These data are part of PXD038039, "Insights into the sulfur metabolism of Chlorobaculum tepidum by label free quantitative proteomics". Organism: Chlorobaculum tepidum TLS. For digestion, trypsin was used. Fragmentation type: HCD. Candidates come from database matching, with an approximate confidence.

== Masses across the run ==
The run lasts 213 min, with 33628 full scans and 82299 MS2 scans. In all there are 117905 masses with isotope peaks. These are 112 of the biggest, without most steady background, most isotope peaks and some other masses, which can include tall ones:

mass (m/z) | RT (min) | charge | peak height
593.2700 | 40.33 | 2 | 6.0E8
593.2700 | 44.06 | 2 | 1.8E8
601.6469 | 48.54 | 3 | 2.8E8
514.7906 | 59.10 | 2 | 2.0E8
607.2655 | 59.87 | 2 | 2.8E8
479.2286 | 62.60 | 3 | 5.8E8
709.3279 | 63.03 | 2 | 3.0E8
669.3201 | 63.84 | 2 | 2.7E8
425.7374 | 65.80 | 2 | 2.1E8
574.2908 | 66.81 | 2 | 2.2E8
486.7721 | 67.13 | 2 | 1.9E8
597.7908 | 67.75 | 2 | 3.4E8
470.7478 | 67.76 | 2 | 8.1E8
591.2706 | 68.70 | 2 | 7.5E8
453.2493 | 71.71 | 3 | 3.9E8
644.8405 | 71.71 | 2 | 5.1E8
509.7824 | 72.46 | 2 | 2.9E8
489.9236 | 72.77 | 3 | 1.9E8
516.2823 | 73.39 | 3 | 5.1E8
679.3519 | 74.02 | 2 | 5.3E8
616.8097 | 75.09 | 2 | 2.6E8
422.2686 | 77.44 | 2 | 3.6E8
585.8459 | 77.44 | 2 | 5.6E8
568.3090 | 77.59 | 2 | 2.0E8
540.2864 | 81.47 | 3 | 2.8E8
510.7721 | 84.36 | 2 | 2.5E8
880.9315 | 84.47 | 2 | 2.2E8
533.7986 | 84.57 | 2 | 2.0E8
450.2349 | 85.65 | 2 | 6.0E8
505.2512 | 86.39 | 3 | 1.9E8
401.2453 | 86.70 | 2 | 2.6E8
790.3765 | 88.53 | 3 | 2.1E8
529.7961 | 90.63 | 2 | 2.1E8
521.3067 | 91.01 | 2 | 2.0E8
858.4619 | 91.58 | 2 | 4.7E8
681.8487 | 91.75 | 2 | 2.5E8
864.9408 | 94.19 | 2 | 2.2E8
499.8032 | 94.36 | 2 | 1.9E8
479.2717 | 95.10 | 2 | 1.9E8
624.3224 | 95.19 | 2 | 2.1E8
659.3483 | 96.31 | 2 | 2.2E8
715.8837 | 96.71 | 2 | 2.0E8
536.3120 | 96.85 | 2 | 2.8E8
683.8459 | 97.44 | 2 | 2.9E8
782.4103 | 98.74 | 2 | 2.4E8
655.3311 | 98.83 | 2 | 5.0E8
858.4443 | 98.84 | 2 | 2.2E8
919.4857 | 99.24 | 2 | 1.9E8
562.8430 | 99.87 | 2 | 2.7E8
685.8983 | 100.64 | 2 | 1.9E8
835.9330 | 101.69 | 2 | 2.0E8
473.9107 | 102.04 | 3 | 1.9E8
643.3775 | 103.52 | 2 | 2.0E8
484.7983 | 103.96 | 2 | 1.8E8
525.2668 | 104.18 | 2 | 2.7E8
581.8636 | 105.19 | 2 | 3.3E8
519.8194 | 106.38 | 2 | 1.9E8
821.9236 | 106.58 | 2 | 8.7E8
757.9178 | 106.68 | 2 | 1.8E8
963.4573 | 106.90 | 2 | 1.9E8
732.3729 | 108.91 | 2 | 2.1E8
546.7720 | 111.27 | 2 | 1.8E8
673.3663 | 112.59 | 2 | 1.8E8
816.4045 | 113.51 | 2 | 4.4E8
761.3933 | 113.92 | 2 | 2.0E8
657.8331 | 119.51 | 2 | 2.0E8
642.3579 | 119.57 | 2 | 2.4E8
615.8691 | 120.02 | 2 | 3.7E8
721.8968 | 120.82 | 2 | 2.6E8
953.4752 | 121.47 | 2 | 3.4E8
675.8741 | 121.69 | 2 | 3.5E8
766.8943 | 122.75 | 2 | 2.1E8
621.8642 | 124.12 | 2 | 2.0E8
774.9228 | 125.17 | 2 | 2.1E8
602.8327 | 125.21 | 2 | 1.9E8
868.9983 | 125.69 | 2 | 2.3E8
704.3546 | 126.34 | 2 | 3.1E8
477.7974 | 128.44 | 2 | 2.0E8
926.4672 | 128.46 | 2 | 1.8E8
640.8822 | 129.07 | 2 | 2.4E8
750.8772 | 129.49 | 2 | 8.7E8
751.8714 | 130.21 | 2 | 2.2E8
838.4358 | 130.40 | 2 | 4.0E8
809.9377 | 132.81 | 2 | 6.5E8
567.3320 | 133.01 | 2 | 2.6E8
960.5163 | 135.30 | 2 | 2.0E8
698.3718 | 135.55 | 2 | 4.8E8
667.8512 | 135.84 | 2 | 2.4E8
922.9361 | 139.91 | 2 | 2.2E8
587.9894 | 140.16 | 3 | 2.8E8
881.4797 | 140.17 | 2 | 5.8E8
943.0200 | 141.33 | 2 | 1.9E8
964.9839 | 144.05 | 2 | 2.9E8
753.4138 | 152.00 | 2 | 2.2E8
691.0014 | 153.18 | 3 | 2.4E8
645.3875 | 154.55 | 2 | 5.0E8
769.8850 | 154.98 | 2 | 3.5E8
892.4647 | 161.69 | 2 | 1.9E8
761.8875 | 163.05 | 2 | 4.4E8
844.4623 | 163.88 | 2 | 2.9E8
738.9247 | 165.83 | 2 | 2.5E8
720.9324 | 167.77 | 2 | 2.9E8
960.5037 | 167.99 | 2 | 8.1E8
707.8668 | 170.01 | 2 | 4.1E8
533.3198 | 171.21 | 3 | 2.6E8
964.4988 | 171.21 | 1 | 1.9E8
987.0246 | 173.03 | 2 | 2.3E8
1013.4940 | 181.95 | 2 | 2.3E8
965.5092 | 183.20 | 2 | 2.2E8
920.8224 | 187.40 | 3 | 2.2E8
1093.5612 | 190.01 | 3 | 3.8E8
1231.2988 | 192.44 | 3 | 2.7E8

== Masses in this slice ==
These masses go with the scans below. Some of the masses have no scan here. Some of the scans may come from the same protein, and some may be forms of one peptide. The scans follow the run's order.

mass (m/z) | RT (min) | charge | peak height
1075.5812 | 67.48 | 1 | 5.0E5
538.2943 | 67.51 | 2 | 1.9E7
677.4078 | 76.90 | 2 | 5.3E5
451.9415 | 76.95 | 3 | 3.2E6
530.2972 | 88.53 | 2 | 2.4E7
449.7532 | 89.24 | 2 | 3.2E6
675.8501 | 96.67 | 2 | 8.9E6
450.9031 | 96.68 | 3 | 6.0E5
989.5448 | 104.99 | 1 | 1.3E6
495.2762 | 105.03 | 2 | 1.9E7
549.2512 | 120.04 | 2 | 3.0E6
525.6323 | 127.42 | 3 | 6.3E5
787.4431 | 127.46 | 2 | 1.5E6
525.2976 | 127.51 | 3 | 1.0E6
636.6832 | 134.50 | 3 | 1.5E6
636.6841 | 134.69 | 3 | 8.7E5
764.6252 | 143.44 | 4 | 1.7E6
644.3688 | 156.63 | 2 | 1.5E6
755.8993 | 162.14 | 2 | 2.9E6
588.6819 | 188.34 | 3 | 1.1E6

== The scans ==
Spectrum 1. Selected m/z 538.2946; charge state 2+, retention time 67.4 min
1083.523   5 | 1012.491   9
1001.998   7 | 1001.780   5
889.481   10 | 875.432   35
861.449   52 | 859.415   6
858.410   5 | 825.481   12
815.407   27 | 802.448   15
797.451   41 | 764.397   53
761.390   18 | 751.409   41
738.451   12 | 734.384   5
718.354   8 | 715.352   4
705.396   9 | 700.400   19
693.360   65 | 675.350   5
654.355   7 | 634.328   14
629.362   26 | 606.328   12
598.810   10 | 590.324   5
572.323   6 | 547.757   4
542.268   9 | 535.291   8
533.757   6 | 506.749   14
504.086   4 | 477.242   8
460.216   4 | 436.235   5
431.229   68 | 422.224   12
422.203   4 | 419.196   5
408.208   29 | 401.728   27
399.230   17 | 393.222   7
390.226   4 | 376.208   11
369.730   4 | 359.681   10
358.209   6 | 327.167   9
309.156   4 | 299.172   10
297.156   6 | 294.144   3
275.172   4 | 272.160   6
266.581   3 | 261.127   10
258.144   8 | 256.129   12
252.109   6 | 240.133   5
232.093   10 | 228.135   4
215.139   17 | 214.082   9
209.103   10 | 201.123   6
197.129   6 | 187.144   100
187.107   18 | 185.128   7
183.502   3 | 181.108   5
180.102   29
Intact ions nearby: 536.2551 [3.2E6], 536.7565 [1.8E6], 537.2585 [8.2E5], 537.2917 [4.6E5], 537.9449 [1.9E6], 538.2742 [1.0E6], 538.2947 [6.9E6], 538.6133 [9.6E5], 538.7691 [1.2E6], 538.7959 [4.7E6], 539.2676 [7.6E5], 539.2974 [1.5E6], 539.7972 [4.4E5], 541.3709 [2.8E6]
Peak identities:
ion	m/z
a2	187.144
b2-H2O	197.129
b2	215.139
internal PAS	256.129
y2-NH3	258.144
internal SAL	272.160
y2	275.172
internal PASA	327.167
y3-CH4SO	358.209
y8-CH4SO^2+	399.230
internal SALM[Oxidation]	419.196
y3	422.203
y8-H2O^2+	422.224
y8^2+	431.229
y4	535.291
y5	606.328
y6-CH4SO	629.362
y6-H2O	675.350
y6	693.360
y7-CH4SO	700.400
y7	764.397
y8-CH4SO	797.451
y8	861.449
Candidate: TLPASALM[Oxidation]QK
Estimated confidence: 0.99
Protein: CBS domain protein (CT2044, Q8KAV7)

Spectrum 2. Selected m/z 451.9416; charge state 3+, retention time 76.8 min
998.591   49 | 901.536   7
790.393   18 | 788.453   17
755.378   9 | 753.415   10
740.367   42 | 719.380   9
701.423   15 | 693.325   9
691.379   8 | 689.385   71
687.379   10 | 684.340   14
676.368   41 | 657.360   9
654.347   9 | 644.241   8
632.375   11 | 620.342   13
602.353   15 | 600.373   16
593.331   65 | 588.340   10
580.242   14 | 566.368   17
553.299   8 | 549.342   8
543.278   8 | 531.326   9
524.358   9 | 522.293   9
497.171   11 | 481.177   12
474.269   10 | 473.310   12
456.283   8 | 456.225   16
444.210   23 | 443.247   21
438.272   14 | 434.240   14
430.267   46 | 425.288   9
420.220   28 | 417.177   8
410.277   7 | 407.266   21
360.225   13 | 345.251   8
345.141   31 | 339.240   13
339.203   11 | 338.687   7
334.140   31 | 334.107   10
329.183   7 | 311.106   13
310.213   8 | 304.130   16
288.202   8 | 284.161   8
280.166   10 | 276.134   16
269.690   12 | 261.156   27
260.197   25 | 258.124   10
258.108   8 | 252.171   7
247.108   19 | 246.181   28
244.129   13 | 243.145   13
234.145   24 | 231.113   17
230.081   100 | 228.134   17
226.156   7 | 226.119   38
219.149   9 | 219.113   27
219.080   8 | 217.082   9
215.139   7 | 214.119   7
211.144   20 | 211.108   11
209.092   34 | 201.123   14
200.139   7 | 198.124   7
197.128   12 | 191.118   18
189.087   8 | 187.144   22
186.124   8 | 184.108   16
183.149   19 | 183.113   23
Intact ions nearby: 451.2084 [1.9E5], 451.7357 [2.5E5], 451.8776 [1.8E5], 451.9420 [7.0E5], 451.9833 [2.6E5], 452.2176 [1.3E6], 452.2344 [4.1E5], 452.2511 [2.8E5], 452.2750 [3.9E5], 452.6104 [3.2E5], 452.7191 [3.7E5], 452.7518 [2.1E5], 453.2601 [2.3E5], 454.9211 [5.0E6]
Peak identities:
ion	m/z
a2	200.139
b2-NH3	211.108
b2	228.134
y2	246.181
b3-NH3	339.203
y3	345.251
y4-NH3	456.283
y4	473.310
b5-NH3	549.342
b5	566.368
y5	602.353
y6	689.385
y7	788.453
y8	901.536
y9	998.591
Candidate: LNKPLVSEQVVK
Estimated confidence: 0.99
Protein: alanine dehydrogenase (CT0650, Q8KEN6)
Probably co-isolated: YM[Oxidation]ADFIK (2+, m/z 452.22): y2 260.197, b2 311.106, y3 407.266, b4 497.171, y4 522.293, y5 593.331, b5 644.241, y6 740.367

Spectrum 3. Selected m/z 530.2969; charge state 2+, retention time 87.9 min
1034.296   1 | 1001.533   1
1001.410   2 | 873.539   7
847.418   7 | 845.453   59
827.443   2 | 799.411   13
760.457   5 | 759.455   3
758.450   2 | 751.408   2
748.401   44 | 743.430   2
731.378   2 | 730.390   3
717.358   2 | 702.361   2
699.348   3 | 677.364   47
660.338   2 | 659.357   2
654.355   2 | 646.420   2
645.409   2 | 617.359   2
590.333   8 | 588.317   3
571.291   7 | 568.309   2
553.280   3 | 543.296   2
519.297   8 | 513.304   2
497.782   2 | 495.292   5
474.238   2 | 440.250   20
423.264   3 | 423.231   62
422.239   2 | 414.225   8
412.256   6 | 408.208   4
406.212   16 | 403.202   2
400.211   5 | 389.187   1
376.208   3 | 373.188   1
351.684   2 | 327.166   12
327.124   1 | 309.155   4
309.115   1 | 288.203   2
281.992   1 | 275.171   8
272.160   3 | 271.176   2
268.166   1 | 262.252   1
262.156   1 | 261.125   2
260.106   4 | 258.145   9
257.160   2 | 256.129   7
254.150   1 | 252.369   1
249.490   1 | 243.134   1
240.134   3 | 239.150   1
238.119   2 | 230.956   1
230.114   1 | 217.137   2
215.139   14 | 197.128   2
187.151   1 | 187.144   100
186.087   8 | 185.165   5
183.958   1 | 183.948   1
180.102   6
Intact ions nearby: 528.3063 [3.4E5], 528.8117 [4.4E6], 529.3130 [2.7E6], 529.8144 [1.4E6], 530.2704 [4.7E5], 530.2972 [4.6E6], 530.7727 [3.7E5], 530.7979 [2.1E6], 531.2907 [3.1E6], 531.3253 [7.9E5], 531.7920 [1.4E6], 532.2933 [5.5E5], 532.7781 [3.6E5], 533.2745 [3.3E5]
Against scan 1, the neutral mass is about 16.00 Da lighter. Shared peaks include scan 1's b2 and y2. Moved by the same mass: scan 1's y3 to 406.212, y4 to 519.297, y5 to 590.333, y6 to 677.364, y7 to 748.401.
Peak identities:
ion	m/z
a2	187.144
b2-H2O	197.128
b2	215.139
internal ASA	230.114
internal PAS-H2O	238.119
internal SAL-H2O	254.150
internal PAS	256.129
y2-H2O	257.160
y2-NH3	258.145
internal MQ	260.106
internal SAL	272.160
y2	275.171
internal PASA	327.166
internal LMQ	373.188
y3-NH3	389.187
internal SALM	403.202
y3	406.212
y8-H2O^2+	414.225
y8^2+	423.231
internal PASAL	440.250
y4	519.297
internal PASALM	571.291
y5	590.333
y6-H2O	659.357
y6-NH3	660.338
y6	677.364
y7-H2O	730.390
y7-NH3	731.378
y7	748.401
y8-H2O	827.443
y8	845.453
Candidate: TLPASALMQK
Estimated confidence: 0.99
Protein: CBS domain protein (CT2044, Q8KAV7)

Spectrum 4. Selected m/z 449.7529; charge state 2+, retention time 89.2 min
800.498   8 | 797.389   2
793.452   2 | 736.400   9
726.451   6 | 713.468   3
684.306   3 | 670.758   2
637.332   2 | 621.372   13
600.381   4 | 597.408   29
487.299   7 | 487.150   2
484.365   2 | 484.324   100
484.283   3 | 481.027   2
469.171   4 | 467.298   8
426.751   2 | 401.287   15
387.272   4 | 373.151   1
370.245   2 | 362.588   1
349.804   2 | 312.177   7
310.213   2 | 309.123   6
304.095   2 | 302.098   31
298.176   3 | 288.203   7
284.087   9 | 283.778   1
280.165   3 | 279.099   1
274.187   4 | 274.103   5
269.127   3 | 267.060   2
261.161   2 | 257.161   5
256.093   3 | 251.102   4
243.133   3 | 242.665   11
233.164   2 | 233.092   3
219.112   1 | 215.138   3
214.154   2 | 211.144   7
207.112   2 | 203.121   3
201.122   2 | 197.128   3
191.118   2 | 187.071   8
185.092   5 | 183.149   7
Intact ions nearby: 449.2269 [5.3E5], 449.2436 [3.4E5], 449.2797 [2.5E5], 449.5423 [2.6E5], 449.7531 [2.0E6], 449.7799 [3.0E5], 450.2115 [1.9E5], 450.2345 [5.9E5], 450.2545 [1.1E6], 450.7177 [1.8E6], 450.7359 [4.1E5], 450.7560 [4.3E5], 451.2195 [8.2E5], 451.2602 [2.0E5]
Peak identities:
ion	m/z
internal LP-CO	183.149
internal GE	187.071
internal LP	211.144
internal EL-CO	215.138
y4^2+	242.665
internal EL	243.133
y2-NH3	257.161
a3	274.103
y2	274.187
b3-H2O	284.087
b3	302.098
internal PIV	310.213
y3-NH3	370.245
y3	387.272
y4-NH3	467.298
y4	484.324
y5	597.408
y6	726.451
Candidate: DGELPIVR
Estimated confidence: 0.99
Protein: alanine dehydrogenase (CT0650, Q8KEN6)

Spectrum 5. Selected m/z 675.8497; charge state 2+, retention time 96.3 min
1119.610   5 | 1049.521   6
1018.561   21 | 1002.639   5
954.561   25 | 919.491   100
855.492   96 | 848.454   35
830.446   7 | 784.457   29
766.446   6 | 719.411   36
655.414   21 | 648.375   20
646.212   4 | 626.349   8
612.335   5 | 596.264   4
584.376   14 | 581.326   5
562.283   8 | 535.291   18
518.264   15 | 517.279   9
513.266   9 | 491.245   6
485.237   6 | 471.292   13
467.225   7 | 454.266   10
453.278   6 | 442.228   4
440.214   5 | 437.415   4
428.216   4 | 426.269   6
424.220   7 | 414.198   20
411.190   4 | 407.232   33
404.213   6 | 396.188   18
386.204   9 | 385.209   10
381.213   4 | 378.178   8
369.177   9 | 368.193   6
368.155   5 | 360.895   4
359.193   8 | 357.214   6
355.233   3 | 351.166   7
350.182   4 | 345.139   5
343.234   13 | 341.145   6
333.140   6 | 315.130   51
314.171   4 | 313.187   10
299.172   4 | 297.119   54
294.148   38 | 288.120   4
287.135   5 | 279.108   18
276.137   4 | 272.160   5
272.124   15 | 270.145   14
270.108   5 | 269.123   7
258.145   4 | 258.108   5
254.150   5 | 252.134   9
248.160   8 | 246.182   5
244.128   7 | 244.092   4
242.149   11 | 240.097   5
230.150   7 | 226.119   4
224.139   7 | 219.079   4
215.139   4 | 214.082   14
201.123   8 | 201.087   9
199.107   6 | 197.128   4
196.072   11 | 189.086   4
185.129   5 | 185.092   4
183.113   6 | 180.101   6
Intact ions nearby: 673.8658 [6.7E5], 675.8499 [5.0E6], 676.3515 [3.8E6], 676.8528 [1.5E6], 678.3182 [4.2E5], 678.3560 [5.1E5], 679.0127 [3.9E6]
Peak identities:
ion	m/z
b3-H2O	214.082
y2-CH4SO	230.150
internal TVA-H2O	254.150
internal AEA	272.124
internal TVA	272.160
y2-H2O	276.137
y2	294.148
internal ALQ	313.187
internal EAL	314.171
b4-H2O	315.130
b4	333.140
y3-CH4SO	343.234
internal LQL	355.233
internal STVA	359.193
internal AEAL	385.209
y3	407.232
b5-H2O	414.198
internal ALQL	426.269
internal EALQ	442.228
y4-CH4SO	471.292
b6-H2O	485.237
y4-H2O	517.279
y4-NH3	518.264
y4	535.291
y5-CH4SO	584.376
y5	648.375
y6-CH4SO	655.414
y6	719.411
y7-CH4SO	784.457
y7-H2O	830.446
y7	848.454
y8-CH4SO	855.492
y8	919.491
y9-CH4SO	954.561
y9	1018.561
y10	1119.610
Candidate: GSSTVAEALQLM[Oxidation]K
Estimated confidence: 0.99
Protein: CBS domain protein (CT2044, Q8KAV7)

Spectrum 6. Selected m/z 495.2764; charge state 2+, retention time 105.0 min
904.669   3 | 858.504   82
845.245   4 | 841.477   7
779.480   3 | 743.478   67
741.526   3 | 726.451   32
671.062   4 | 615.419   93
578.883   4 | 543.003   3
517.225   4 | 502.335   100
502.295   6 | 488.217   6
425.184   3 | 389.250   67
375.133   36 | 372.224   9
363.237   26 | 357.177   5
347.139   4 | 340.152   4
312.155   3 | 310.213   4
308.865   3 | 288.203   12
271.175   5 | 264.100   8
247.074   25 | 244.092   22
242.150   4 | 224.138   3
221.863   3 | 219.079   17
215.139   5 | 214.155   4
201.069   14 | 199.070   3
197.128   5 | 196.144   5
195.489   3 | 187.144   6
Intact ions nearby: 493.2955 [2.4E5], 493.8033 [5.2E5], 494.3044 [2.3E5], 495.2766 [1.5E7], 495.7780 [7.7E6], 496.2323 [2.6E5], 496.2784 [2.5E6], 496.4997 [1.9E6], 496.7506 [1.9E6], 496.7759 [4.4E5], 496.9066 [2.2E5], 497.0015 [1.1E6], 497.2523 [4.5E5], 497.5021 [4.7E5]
Peak identities:
ion	m/z
internal IT-CO	187.144
internal IT-H2O	197.128
internal QL-CO	214.155
internal IT	215.139
a2	219.079
internal QL	242.150
internal DQ	244.092
b2	247.074
y2-NH3	271.175
y2	288.203
a3	347.139
internal DQL	357.177
y6-H2O^2+	363.237
y3-NH3	372.224
b3	375.133
y3	389.250
b4	488.217
y4	502.335
y5	615.419
y6-NH3	726.451
y6	743.478
y7-NH3	841.477
y7	858.504
Candidate: MDQLITLR
Estimated confidence: 0.99
Protein: CBS domain protein (CT2044, Q8KAV7)

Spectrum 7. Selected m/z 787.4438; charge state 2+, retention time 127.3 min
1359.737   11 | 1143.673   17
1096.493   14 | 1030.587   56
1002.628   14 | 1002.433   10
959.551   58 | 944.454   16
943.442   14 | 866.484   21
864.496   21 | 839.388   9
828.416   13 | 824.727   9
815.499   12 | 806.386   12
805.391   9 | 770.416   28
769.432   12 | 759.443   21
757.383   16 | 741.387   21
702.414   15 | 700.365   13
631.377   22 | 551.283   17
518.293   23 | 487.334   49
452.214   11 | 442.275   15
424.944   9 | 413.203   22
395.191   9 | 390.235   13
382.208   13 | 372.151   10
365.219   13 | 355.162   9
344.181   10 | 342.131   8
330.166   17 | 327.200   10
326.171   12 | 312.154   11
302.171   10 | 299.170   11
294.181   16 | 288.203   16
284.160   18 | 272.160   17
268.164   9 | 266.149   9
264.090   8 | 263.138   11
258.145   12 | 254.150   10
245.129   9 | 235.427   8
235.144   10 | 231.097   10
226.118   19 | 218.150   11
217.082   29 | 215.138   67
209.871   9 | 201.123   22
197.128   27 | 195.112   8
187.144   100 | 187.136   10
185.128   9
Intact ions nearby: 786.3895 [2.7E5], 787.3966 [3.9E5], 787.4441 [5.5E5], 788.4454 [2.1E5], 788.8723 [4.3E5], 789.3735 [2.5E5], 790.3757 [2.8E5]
Peak identities:
ion	m/z
internal IA	185.128
a2	187.144
b2-H2O	197.128
y2-NH3	201.123
b2	215.138
internal SE	217.082
y2	218.150
internal GSL	258.145
y3-NH3	272.160
b3-H2O	284.160
b3	302.171
internal LSE-H2O	312.154
internal LSE	330.166
y4	390.235
b4-H2O	413.203
y5	518.293
y6	631.377
y7	702.414
y8	815.499
y10	959.551
y11	1030.587
y12	1143.673
y14	1359.737
Candidate: TLSEIAGSLAIQTAAK
Estimated confidence: 0.99
Protein: alanine dehydrogenase (CT0650, Q8KEN6)

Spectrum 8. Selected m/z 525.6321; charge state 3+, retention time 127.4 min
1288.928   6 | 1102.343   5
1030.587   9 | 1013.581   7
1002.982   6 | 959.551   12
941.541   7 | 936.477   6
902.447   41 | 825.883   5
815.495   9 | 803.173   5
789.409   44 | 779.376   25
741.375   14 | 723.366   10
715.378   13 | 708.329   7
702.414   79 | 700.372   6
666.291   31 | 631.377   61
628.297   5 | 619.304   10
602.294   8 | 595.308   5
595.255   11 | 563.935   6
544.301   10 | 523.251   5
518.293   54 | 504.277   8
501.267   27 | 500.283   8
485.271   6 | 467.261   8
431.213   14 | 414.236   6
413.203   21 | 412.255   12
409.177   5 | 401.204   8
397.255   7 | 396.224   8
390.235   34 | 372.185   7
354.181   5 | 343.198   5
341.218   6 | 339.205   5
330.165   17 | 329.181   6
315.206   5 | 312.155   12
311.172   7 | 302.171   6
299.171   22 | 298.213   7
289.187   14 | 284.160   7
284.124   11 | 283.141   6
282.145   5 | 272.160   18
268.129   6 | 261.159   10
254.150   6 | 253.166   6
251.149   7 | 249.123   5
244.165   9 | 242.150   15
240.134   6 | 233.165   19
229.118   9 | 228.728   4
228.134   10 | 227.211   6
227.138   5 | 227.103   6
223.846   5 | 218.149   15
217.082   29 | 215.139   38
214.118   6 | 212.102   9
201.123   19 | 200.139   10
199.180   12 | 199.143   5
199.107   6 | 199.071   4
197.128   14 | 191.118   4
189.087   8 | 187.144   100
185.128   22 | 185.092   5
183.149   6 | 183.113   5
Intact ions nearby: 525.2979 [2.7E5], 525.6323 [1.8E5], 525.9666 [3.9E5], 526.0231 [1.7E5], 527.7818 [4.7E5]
Peak identities:
ion	m/z
internal IA	185.128
a2	187.144
internal SE-CO	189.087
b2-H2O	197.128
internal SE-H2O	199.071
y2-H2O	200.139
y2-NH3	201.123
b2	215.139
internal SE	217.082
y2	218.149
internal IQ	242.150
y3-NH3	272.160
b3-H2O	284.160
y3	289.187
internal LAI	298.213
b3	302.171
internal LSE-H2O	312.155
internal IAGS	329.181
internal LSE	330.165
y7-NH3^2+	343.198
internal QTAA	372.185
y4	390.235
internal SEIA	401.204
b4-H2O	413.203
internal AIQT	414.236
b4	431.213
y5-H2O	500.283
y5-NH3	501.267
y5	518.293
b5	544.301
y6	631.377
y7	702.414
b8-H2O	741.375
y8	815.495
y10-H2O	941.541
y10	959.551
y11	1030.587
Candidate: TLSEIAGSLAIQTAAK selected as M+1
Estimated confidence: 0.99
Protein: alanine dehydrogenase (CT0650, Q8KEN6)

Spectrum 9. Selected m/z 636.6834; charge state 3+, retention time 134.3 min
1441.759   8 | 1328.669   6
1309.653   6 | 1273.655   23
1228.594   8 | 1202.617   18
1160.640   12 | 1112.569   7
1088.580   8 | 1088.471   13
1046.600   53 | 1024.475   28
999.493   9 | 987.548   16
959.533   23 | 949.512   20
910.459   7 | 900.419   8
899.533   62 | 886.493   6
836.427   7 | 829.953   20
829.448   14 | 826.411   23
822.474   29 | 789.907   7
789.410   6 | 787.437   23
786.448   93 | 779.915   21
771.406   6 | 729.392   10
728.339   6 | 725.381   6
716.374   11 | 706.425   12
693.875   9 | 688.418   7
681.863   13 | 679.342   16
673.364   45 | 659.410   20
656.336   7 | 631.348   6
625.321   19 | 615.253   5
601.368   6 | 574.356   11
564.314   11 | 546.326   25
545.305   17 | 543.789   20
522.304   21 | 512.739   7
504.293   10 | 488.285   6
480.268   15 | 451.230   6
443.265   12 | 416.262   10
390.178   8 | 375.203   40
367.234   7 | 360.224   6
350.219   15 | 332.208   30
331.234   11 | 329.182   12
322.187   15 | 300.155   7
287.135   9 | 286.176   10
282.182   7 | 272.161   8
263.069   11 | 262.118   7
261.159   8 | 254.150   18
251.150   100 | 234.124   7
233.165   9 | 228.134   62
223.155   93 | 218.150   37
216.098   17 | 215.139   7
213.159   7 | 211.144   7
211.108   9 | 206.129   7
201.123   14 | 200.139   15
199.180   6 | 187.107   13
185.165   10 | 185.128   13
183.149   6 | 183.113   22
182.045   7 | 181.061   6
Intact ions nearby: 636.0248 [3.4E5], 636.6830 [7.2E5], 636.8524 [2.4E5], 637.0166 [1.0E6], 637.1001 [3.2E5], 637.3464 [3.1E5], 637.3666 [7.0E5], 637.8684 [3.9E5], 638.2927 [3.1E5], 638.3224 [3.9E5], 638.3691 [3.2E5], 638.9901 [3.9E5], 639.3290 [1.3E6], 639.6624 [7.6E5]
Peak identities:
ion	m/z
y2-H2O	200.139
y2-NH3	201.123
y2	218.150
a2	223.155
b2	251.150
internal VTA-H2O	254.150
internal VTA	272.161
internal TAI	286.176
internal ISQ	329.182
y3	331.234
b3-H2O	332.208
b3	350.219
y8^2+	480.268
b5-H2O	504.293
b5	522.304
b10^2+	543.789
y5	546.326
b11^2+	625.321
y6	659.410
b12^2+	681.863
b7-H2O	688.418
y12^2+	693.875
b7	706.425
b13-H2O^2+	716.374
b13^2+	725.381
y13^2+	729.392
y14-NH3^2+	771.406
y14^2+	779.915
b14^2+	789.410
b14^2+ 13C	789.907
y7	822.474
y15^2+	829.448
y15^2+ 13C	829.953
b9	949.512
y8	959.533
y9	1088.580
y10	1202.617
y11	1273.655
Candidate: HLVTAIANEHYISQLAK
Estimated confidence: 0.99
Protein: alanine dehydrogenase (CT0650, Q8KEN6)
Probably co-isolated: LNFLLQEQLR (2+, m/z 637.37): b2 228.134, b3 375.203, y3 416.262, b4 488.285, y4 545.305, b5 601.368, y5 673.364, y6 786.448, y7 899.533, y8 1046.600, y9 1160.640

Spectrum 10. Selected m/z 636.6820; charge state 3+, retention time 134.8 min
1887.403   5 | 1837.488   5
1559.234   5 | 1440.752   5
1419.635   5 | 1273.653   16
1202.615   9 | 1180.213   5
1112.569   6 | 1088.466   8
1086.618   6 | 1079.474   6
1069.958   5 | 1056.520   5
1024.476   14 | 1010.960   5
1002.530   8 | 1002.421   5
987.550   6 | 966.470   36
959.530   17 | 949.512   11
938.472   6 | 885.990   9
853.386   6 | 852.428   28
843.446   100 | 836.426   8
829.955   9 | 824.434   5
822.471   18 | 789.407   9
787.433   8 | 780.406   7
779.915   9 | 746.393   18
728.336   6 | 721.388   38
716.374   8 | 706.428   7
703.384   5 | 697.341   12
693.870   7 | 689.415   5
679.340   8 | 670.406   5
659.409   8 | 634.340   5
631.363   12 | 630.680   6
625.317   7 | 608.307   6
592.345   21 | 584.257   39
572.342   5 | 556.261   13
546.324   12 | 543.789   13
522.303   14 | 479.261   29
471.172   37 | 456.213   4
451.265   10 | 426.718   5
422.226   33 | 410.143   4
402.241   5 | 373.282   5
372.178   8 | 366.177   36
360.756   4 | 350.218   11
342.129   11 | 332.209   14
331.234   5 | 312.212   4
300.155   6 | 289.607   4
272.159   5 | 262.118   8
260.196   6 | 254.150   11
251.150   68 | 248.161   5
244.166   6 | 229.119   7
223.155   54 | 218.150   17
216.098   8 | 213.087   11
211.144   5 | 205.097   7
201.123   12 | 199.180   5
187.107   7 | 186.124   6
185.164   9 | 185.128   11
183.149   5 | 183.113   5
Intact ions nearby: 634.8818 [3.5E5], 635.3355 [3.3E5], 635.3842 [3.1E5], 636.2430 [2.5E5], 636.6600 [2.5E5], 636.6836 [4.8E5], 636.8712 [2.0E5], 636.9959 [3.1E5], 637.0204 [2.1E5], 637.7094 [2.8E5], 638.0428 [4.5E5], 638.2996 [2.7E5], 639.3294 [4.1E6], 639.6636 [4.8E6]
The same precursor as scan 9. The peaks in common include scan 9's y5, y6, y7, y8, y10, y11, y12^2+ and y14^2+.
Peak identities:
ion	m/z
y2-NH3	201.123
y2	218.150
a2	223.155
b2	251.150
internal VTA-H2O	254.150
internal VTA	272.159
y3	331.234
b3-H2O	332.209
b3	350.218
b4	451.265
b5	522.303
b10^2+	543.789
y5	546.324
b11^2+	625.317
parent-H2O^3+	630.680
y6	659.409
y12^2+	693.870
b7	706.428
b13-H2O^2+	716.374
y14^2+	779.915
b14-H2O^2+	780.406
b14^2+	789.407
y7	822.471
y16^2+	885.990
b9	949.512
y8	959.530
y10	1202.615
y11	1273.653
y13-NH3	1440.752
Candidate: HLVTAIANEHYISQLAK
Estimated confidence: 0.99
Protein: alanine dehydrogenase (CT0650, Q8KEN6)
Probably co-isolated: IDHIIEMNVPDEEIIK (3+, m/z 636.66): b2 229.119, y2 260.196, b3 366.177, y3 373.282, b4 479.261, b5 592.345, y5 631.363, b6 721.388, y6 746.393, y7 843.446, b7 852.428, b8 966.470

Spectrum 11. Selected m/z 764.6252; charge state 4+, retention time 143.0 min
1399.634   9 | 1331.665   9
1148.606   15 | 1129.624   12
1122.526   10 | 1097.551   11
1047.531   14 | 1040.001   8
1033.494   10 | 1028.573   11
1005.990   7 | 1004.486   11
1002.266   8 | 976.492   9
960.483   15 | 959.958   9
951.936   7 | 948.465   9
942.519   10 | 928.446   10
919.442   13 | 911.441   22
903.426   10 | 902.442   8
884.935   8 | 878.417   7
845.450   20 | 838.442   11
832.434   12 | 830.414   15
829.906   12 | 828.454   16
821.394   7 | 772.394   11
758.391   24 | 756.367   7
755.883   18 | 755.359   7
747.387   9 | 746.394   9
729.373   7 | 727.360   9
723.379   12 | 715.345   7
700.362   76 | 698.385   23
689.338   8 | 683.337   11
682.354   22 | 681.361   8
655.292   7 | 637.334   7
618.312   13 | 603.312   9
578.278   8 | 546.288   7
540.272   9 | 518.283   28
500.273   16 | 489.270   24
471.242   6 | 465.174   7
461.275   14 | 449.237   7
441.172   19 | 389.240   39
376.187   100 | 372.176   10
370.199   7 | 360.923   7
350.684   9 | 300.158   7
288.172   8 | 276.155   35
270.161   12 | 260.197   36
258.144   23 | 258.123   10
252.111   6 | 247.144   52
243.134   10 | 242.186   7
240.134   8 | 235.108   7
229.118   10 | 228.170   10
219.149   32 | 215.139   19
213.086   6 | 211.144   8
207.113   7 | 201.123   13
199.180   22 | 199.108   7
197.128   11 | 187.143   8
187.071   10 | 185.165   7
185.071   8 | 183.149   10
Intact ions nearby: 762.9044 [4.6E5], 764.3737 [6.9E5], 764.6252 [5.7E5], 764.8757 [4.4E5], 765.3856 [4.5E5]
Peak identities: none made
Candidate: no reliable match
Several fragments fit a peptide of similar m/z: VKGEIGNFMAWYDYNHTTVKPGGNDIK (4+, m/z 764.37): b2 228.170, y2 260.197, y4 489.270, y5 546.288, y6 603.312, b7 698.385, y7 700.362, y8 828.454, b8 845.450, b9 976.492, y10 1028.573, b10 1047.531, y11 1129.624

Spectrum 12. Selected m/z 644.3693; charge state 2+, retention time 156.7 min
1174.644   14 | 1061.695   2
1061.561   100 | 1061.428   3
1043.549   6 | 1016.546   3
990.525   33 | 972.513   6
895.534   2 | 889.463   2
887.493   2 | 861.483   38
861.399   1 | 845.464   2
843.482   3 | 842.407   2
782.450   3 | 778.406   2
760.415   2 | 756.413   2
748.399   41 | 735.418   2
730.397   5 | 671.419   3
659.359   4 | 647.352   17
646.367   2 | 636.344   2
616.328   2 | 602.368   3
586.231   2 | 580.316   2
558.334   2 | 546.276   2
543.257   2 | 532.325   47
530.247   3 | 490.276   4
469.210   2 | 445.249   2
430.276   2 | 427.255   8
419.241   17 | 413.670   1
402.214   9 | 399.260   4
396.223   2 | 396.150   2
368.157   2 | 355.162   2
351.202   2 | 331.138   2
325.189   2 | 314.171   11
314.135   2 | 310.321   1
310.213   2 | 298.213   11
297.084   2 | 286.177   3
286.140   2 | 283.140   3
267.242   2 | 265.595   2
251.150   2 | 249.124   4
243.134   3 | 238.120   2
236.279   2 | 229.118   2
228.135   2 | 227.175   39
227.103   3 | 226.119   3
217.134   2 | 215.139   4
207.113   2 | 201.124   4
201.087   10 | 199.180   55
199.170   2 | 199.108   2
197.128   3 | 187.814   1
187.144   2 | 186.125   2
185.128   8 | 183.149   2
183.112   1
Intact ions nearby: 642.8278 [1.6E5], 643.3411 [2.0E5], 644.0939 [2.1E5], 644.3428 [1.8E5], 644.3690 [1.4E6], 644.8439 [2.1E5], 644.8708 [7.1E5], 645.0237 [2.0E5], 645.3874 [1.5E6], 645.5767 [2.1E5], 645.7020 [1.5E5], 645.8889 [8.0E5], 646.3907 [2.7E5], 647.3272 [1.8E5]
Peak identities:
ion	m/z
internal LA	185.128
internal LT-CO	187.144
internal LT-H2O	197.128
a2	199.180
internal AE	201.087
internal DL-CO	201.124
internal LT	215.139
b2	227.175
internal DL	229.118
internal EL	243.134
b3	298.213
internal LAE	314.171
a4	399.260
y3-NH3	402.214
y3	419.241
b4	427.255
y4	532.325
y5	647.352
y6	748.399
b7	756.413
y7	861.483
y8-H2O	972.513
y8	990.525
y9-H2O	1043.549
y9	1061.561
y10	1174.644
Candidate: ILAELTDLPFR
Estimated confidence: 0.99
Protein: alanine dehydrogenase (CT0650, Q8KEN6)

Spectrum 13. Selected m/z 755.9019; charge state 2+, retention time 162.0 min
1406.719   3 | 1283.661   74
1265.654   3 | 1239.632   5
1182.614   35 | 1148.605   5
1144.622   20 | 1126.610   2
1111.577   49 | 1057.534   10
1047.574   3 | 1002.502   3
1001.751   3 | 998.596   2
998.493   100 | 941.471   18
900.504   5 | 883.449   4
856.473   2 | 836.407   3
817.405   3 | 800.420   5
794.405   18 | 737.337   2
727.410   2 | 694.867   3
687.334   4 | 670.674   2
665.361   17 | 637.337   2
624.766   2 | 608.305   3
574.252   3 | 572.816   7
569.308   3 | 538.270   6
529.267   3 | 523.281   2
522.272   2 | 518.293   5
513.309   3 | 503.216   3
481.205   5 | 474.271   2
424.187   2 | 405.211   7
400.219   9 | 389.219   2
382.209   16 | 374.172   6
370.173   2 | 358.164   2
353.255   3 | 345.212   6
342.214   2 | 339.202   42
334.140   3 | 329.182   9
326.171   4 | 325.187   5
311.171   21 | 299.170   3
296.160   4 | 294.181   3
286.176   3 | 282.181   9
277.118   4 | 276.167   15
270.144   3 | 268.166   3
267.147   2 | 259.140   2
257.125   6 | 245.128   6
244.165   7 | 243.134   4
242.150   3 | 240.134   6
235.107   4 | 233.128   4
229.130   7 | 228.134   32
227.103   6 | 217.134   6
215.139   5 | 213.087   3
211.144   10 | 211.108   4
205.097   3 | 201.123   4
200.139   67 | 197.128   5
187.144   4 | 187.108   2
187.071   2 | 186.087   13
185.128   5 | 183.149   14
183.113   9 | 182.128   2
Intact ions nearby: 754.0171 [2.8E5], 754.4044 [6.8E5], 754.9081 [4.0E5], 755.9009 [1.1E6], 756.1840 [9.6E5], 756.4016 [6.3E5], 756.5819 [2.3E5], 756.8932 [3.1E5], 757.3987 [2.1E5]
Peak identities:
ion	m/z
internal AL	185.128
internal IT-CO	187.144
internal IT-H2O	197.128
a2	200.139
internal GF	205.097
b2-NH3	211.108
internal IT	215.139
b2	228.134
internal ALG	242.150
internal IE	243.134
y2-NH3	259.140
internal ITA-H2O	268.166
y2	276.167
internal FE	277.118
internal ITA	286.176
b3-H2O	311.171
b3	329.182
internal GFE	334.140
b4-H2O	382.209
internal ALGF	389.219
b4	400.219
y3	405.211
internal FEF	424.187
internal GFEF	481.205
y4	518.293
y5	665.361
y6	794.405
y7	941.471
y8	998.493
y9	1111.577
y10	1182.614
y11-H2O	1265.654
y11	1283.661
Candidate: NITALGFEFIETR
Estimated confidence: 0.99
Protein: alanine dehydrogenase (CT0650, Q8KEN6)

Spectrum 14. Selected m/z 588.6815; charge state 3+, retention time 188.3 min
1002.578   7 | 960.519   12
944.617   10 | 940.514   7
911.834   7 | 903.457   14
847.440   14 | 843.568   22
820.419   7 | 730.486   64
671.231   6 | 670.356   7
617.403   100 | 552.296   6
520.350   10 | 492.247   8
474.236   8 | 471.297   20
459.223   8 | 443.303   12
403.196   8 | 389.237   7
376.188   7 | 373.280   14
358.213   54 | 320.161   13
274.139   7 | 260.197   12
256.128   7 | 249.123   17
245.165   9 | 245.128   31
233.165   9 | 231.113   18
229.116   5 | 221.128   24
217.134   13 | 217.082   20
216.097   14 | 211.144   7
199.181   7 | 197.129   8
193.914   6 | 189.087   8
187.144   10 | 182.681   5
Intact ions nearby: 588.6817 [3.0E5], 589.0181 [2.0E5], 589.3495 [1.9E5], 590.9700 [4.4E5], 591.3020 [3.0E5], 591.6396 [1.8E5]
Peak identities:
ion	m/z
y3^2+	187.144
internal LP	211.144
internal TN	216.097
internal PF-CO	217.134
internal TF-CO	221.128
internal TF-H2O	231.113
internal PF	245.128
internal TF	249.123
b3-H2O	256.128
y2	260.197
b3	274.139
internal ATF	320.161
internal LPF	358.213
y3	373.280
b4-H2O	403.196
internal LLPF	471.297
b5-H2O	474.236
b5	492.247
y4	520.350
y5	617.403
y6	730.486
b8	820.419
y7	843.568
b9-H2O	903.457
y8	944.617
Candidate: TATFALTNTLLPFLLK
Estimated confidence: 0.99
Protein: alanine dehydrogenase (CT0650, Q8KEN6)

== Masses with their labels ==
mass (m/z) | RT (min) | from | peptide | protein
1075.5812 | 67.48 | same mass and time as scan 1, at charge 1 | TLPASALM[Oxidation]QK | CBS domain protein (Q8KAV7)
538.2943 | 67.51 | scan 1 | TLPASALM[Oxidation]QK | CBS domain protein (Q8KAV7)
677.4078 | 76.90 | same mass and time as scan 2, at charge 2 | LNKPLVSEQVVK | alanine dehydrogenase (Q8KEN6)
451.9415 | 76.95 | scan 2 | LNKPLVSEQVVK | alanine dehydrogenase (Q8KEN6)
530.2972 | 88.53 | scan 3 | TLPASALMQK | CBS domain protein (Q8KAV7)
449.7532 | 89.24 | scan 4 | DGELPIVR | alanine dehydrogenase (Q8KEN6)
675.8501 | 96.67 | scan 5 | GSSTVAEALQLM[Oxidation]K | CBS domain protein (Q8KAV7)
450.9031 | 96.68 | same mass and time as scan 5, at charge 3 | GSSTVAEALQLM[Oxidation]K | CBS domain protein (Q8KAV7)
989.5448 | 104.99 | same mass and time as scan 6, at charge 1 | MDQLITLR | CBS domain protein (Q8KAV7)
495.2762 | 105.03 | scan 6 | MDQLITLR | CBS domain protein (Q8KAV7)
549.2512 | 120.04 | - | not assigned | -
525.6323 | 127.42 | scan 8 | TLSEIAGSLAIQTAAK selected as M+1 | alanine dehydrogenase (Q8KEN6)
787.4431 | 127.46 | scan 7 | TLSEIAGSLAIQTAAK | alanine dehydrogenase (Q8KEN6)
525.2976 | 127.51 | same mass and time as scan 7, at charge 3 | TLSEIAGSLAIQTAAK | alanine dehydrogenase (Q8KEN6)
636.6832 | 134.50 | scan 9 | HLVTAIANEHYISQLAK | alanine dehydrogenase (Q8KEN6)
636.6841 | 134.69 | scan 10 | HLVTAIANEHYISQLAK | alanine dehydrogenase (Q8KEN6)
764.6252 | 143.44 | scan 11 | not assigned | -
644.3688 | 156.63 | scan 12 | ILAELTDLPFR | alanine dehydrogenase (Q8KEN6)
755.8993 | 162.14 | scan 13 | NITALGFEFIETR | alanine dehydrogenase (Q8KEN6)
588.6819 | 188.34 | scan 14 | TATFALTNTLLPFLLK | alanine dehydrogenase (Q8KEN6)

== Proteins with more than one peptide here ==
- Scans 1, 3, 5 and 6: 3 peptides of CBS domain protein (CT2044, Q8KAV7). These scans cover residues 1-18 and 25-37 of its 148 residues.
- Scans 2, 4, 7, 8, 9, 10, 12, 13 and 14: 7 peptides of alanine dehydrogenase (CT0650, Q8KEN6). These scans cover residues 114-150, 217-233, 248-259, 311-326 and 358-368 of its 377 residues.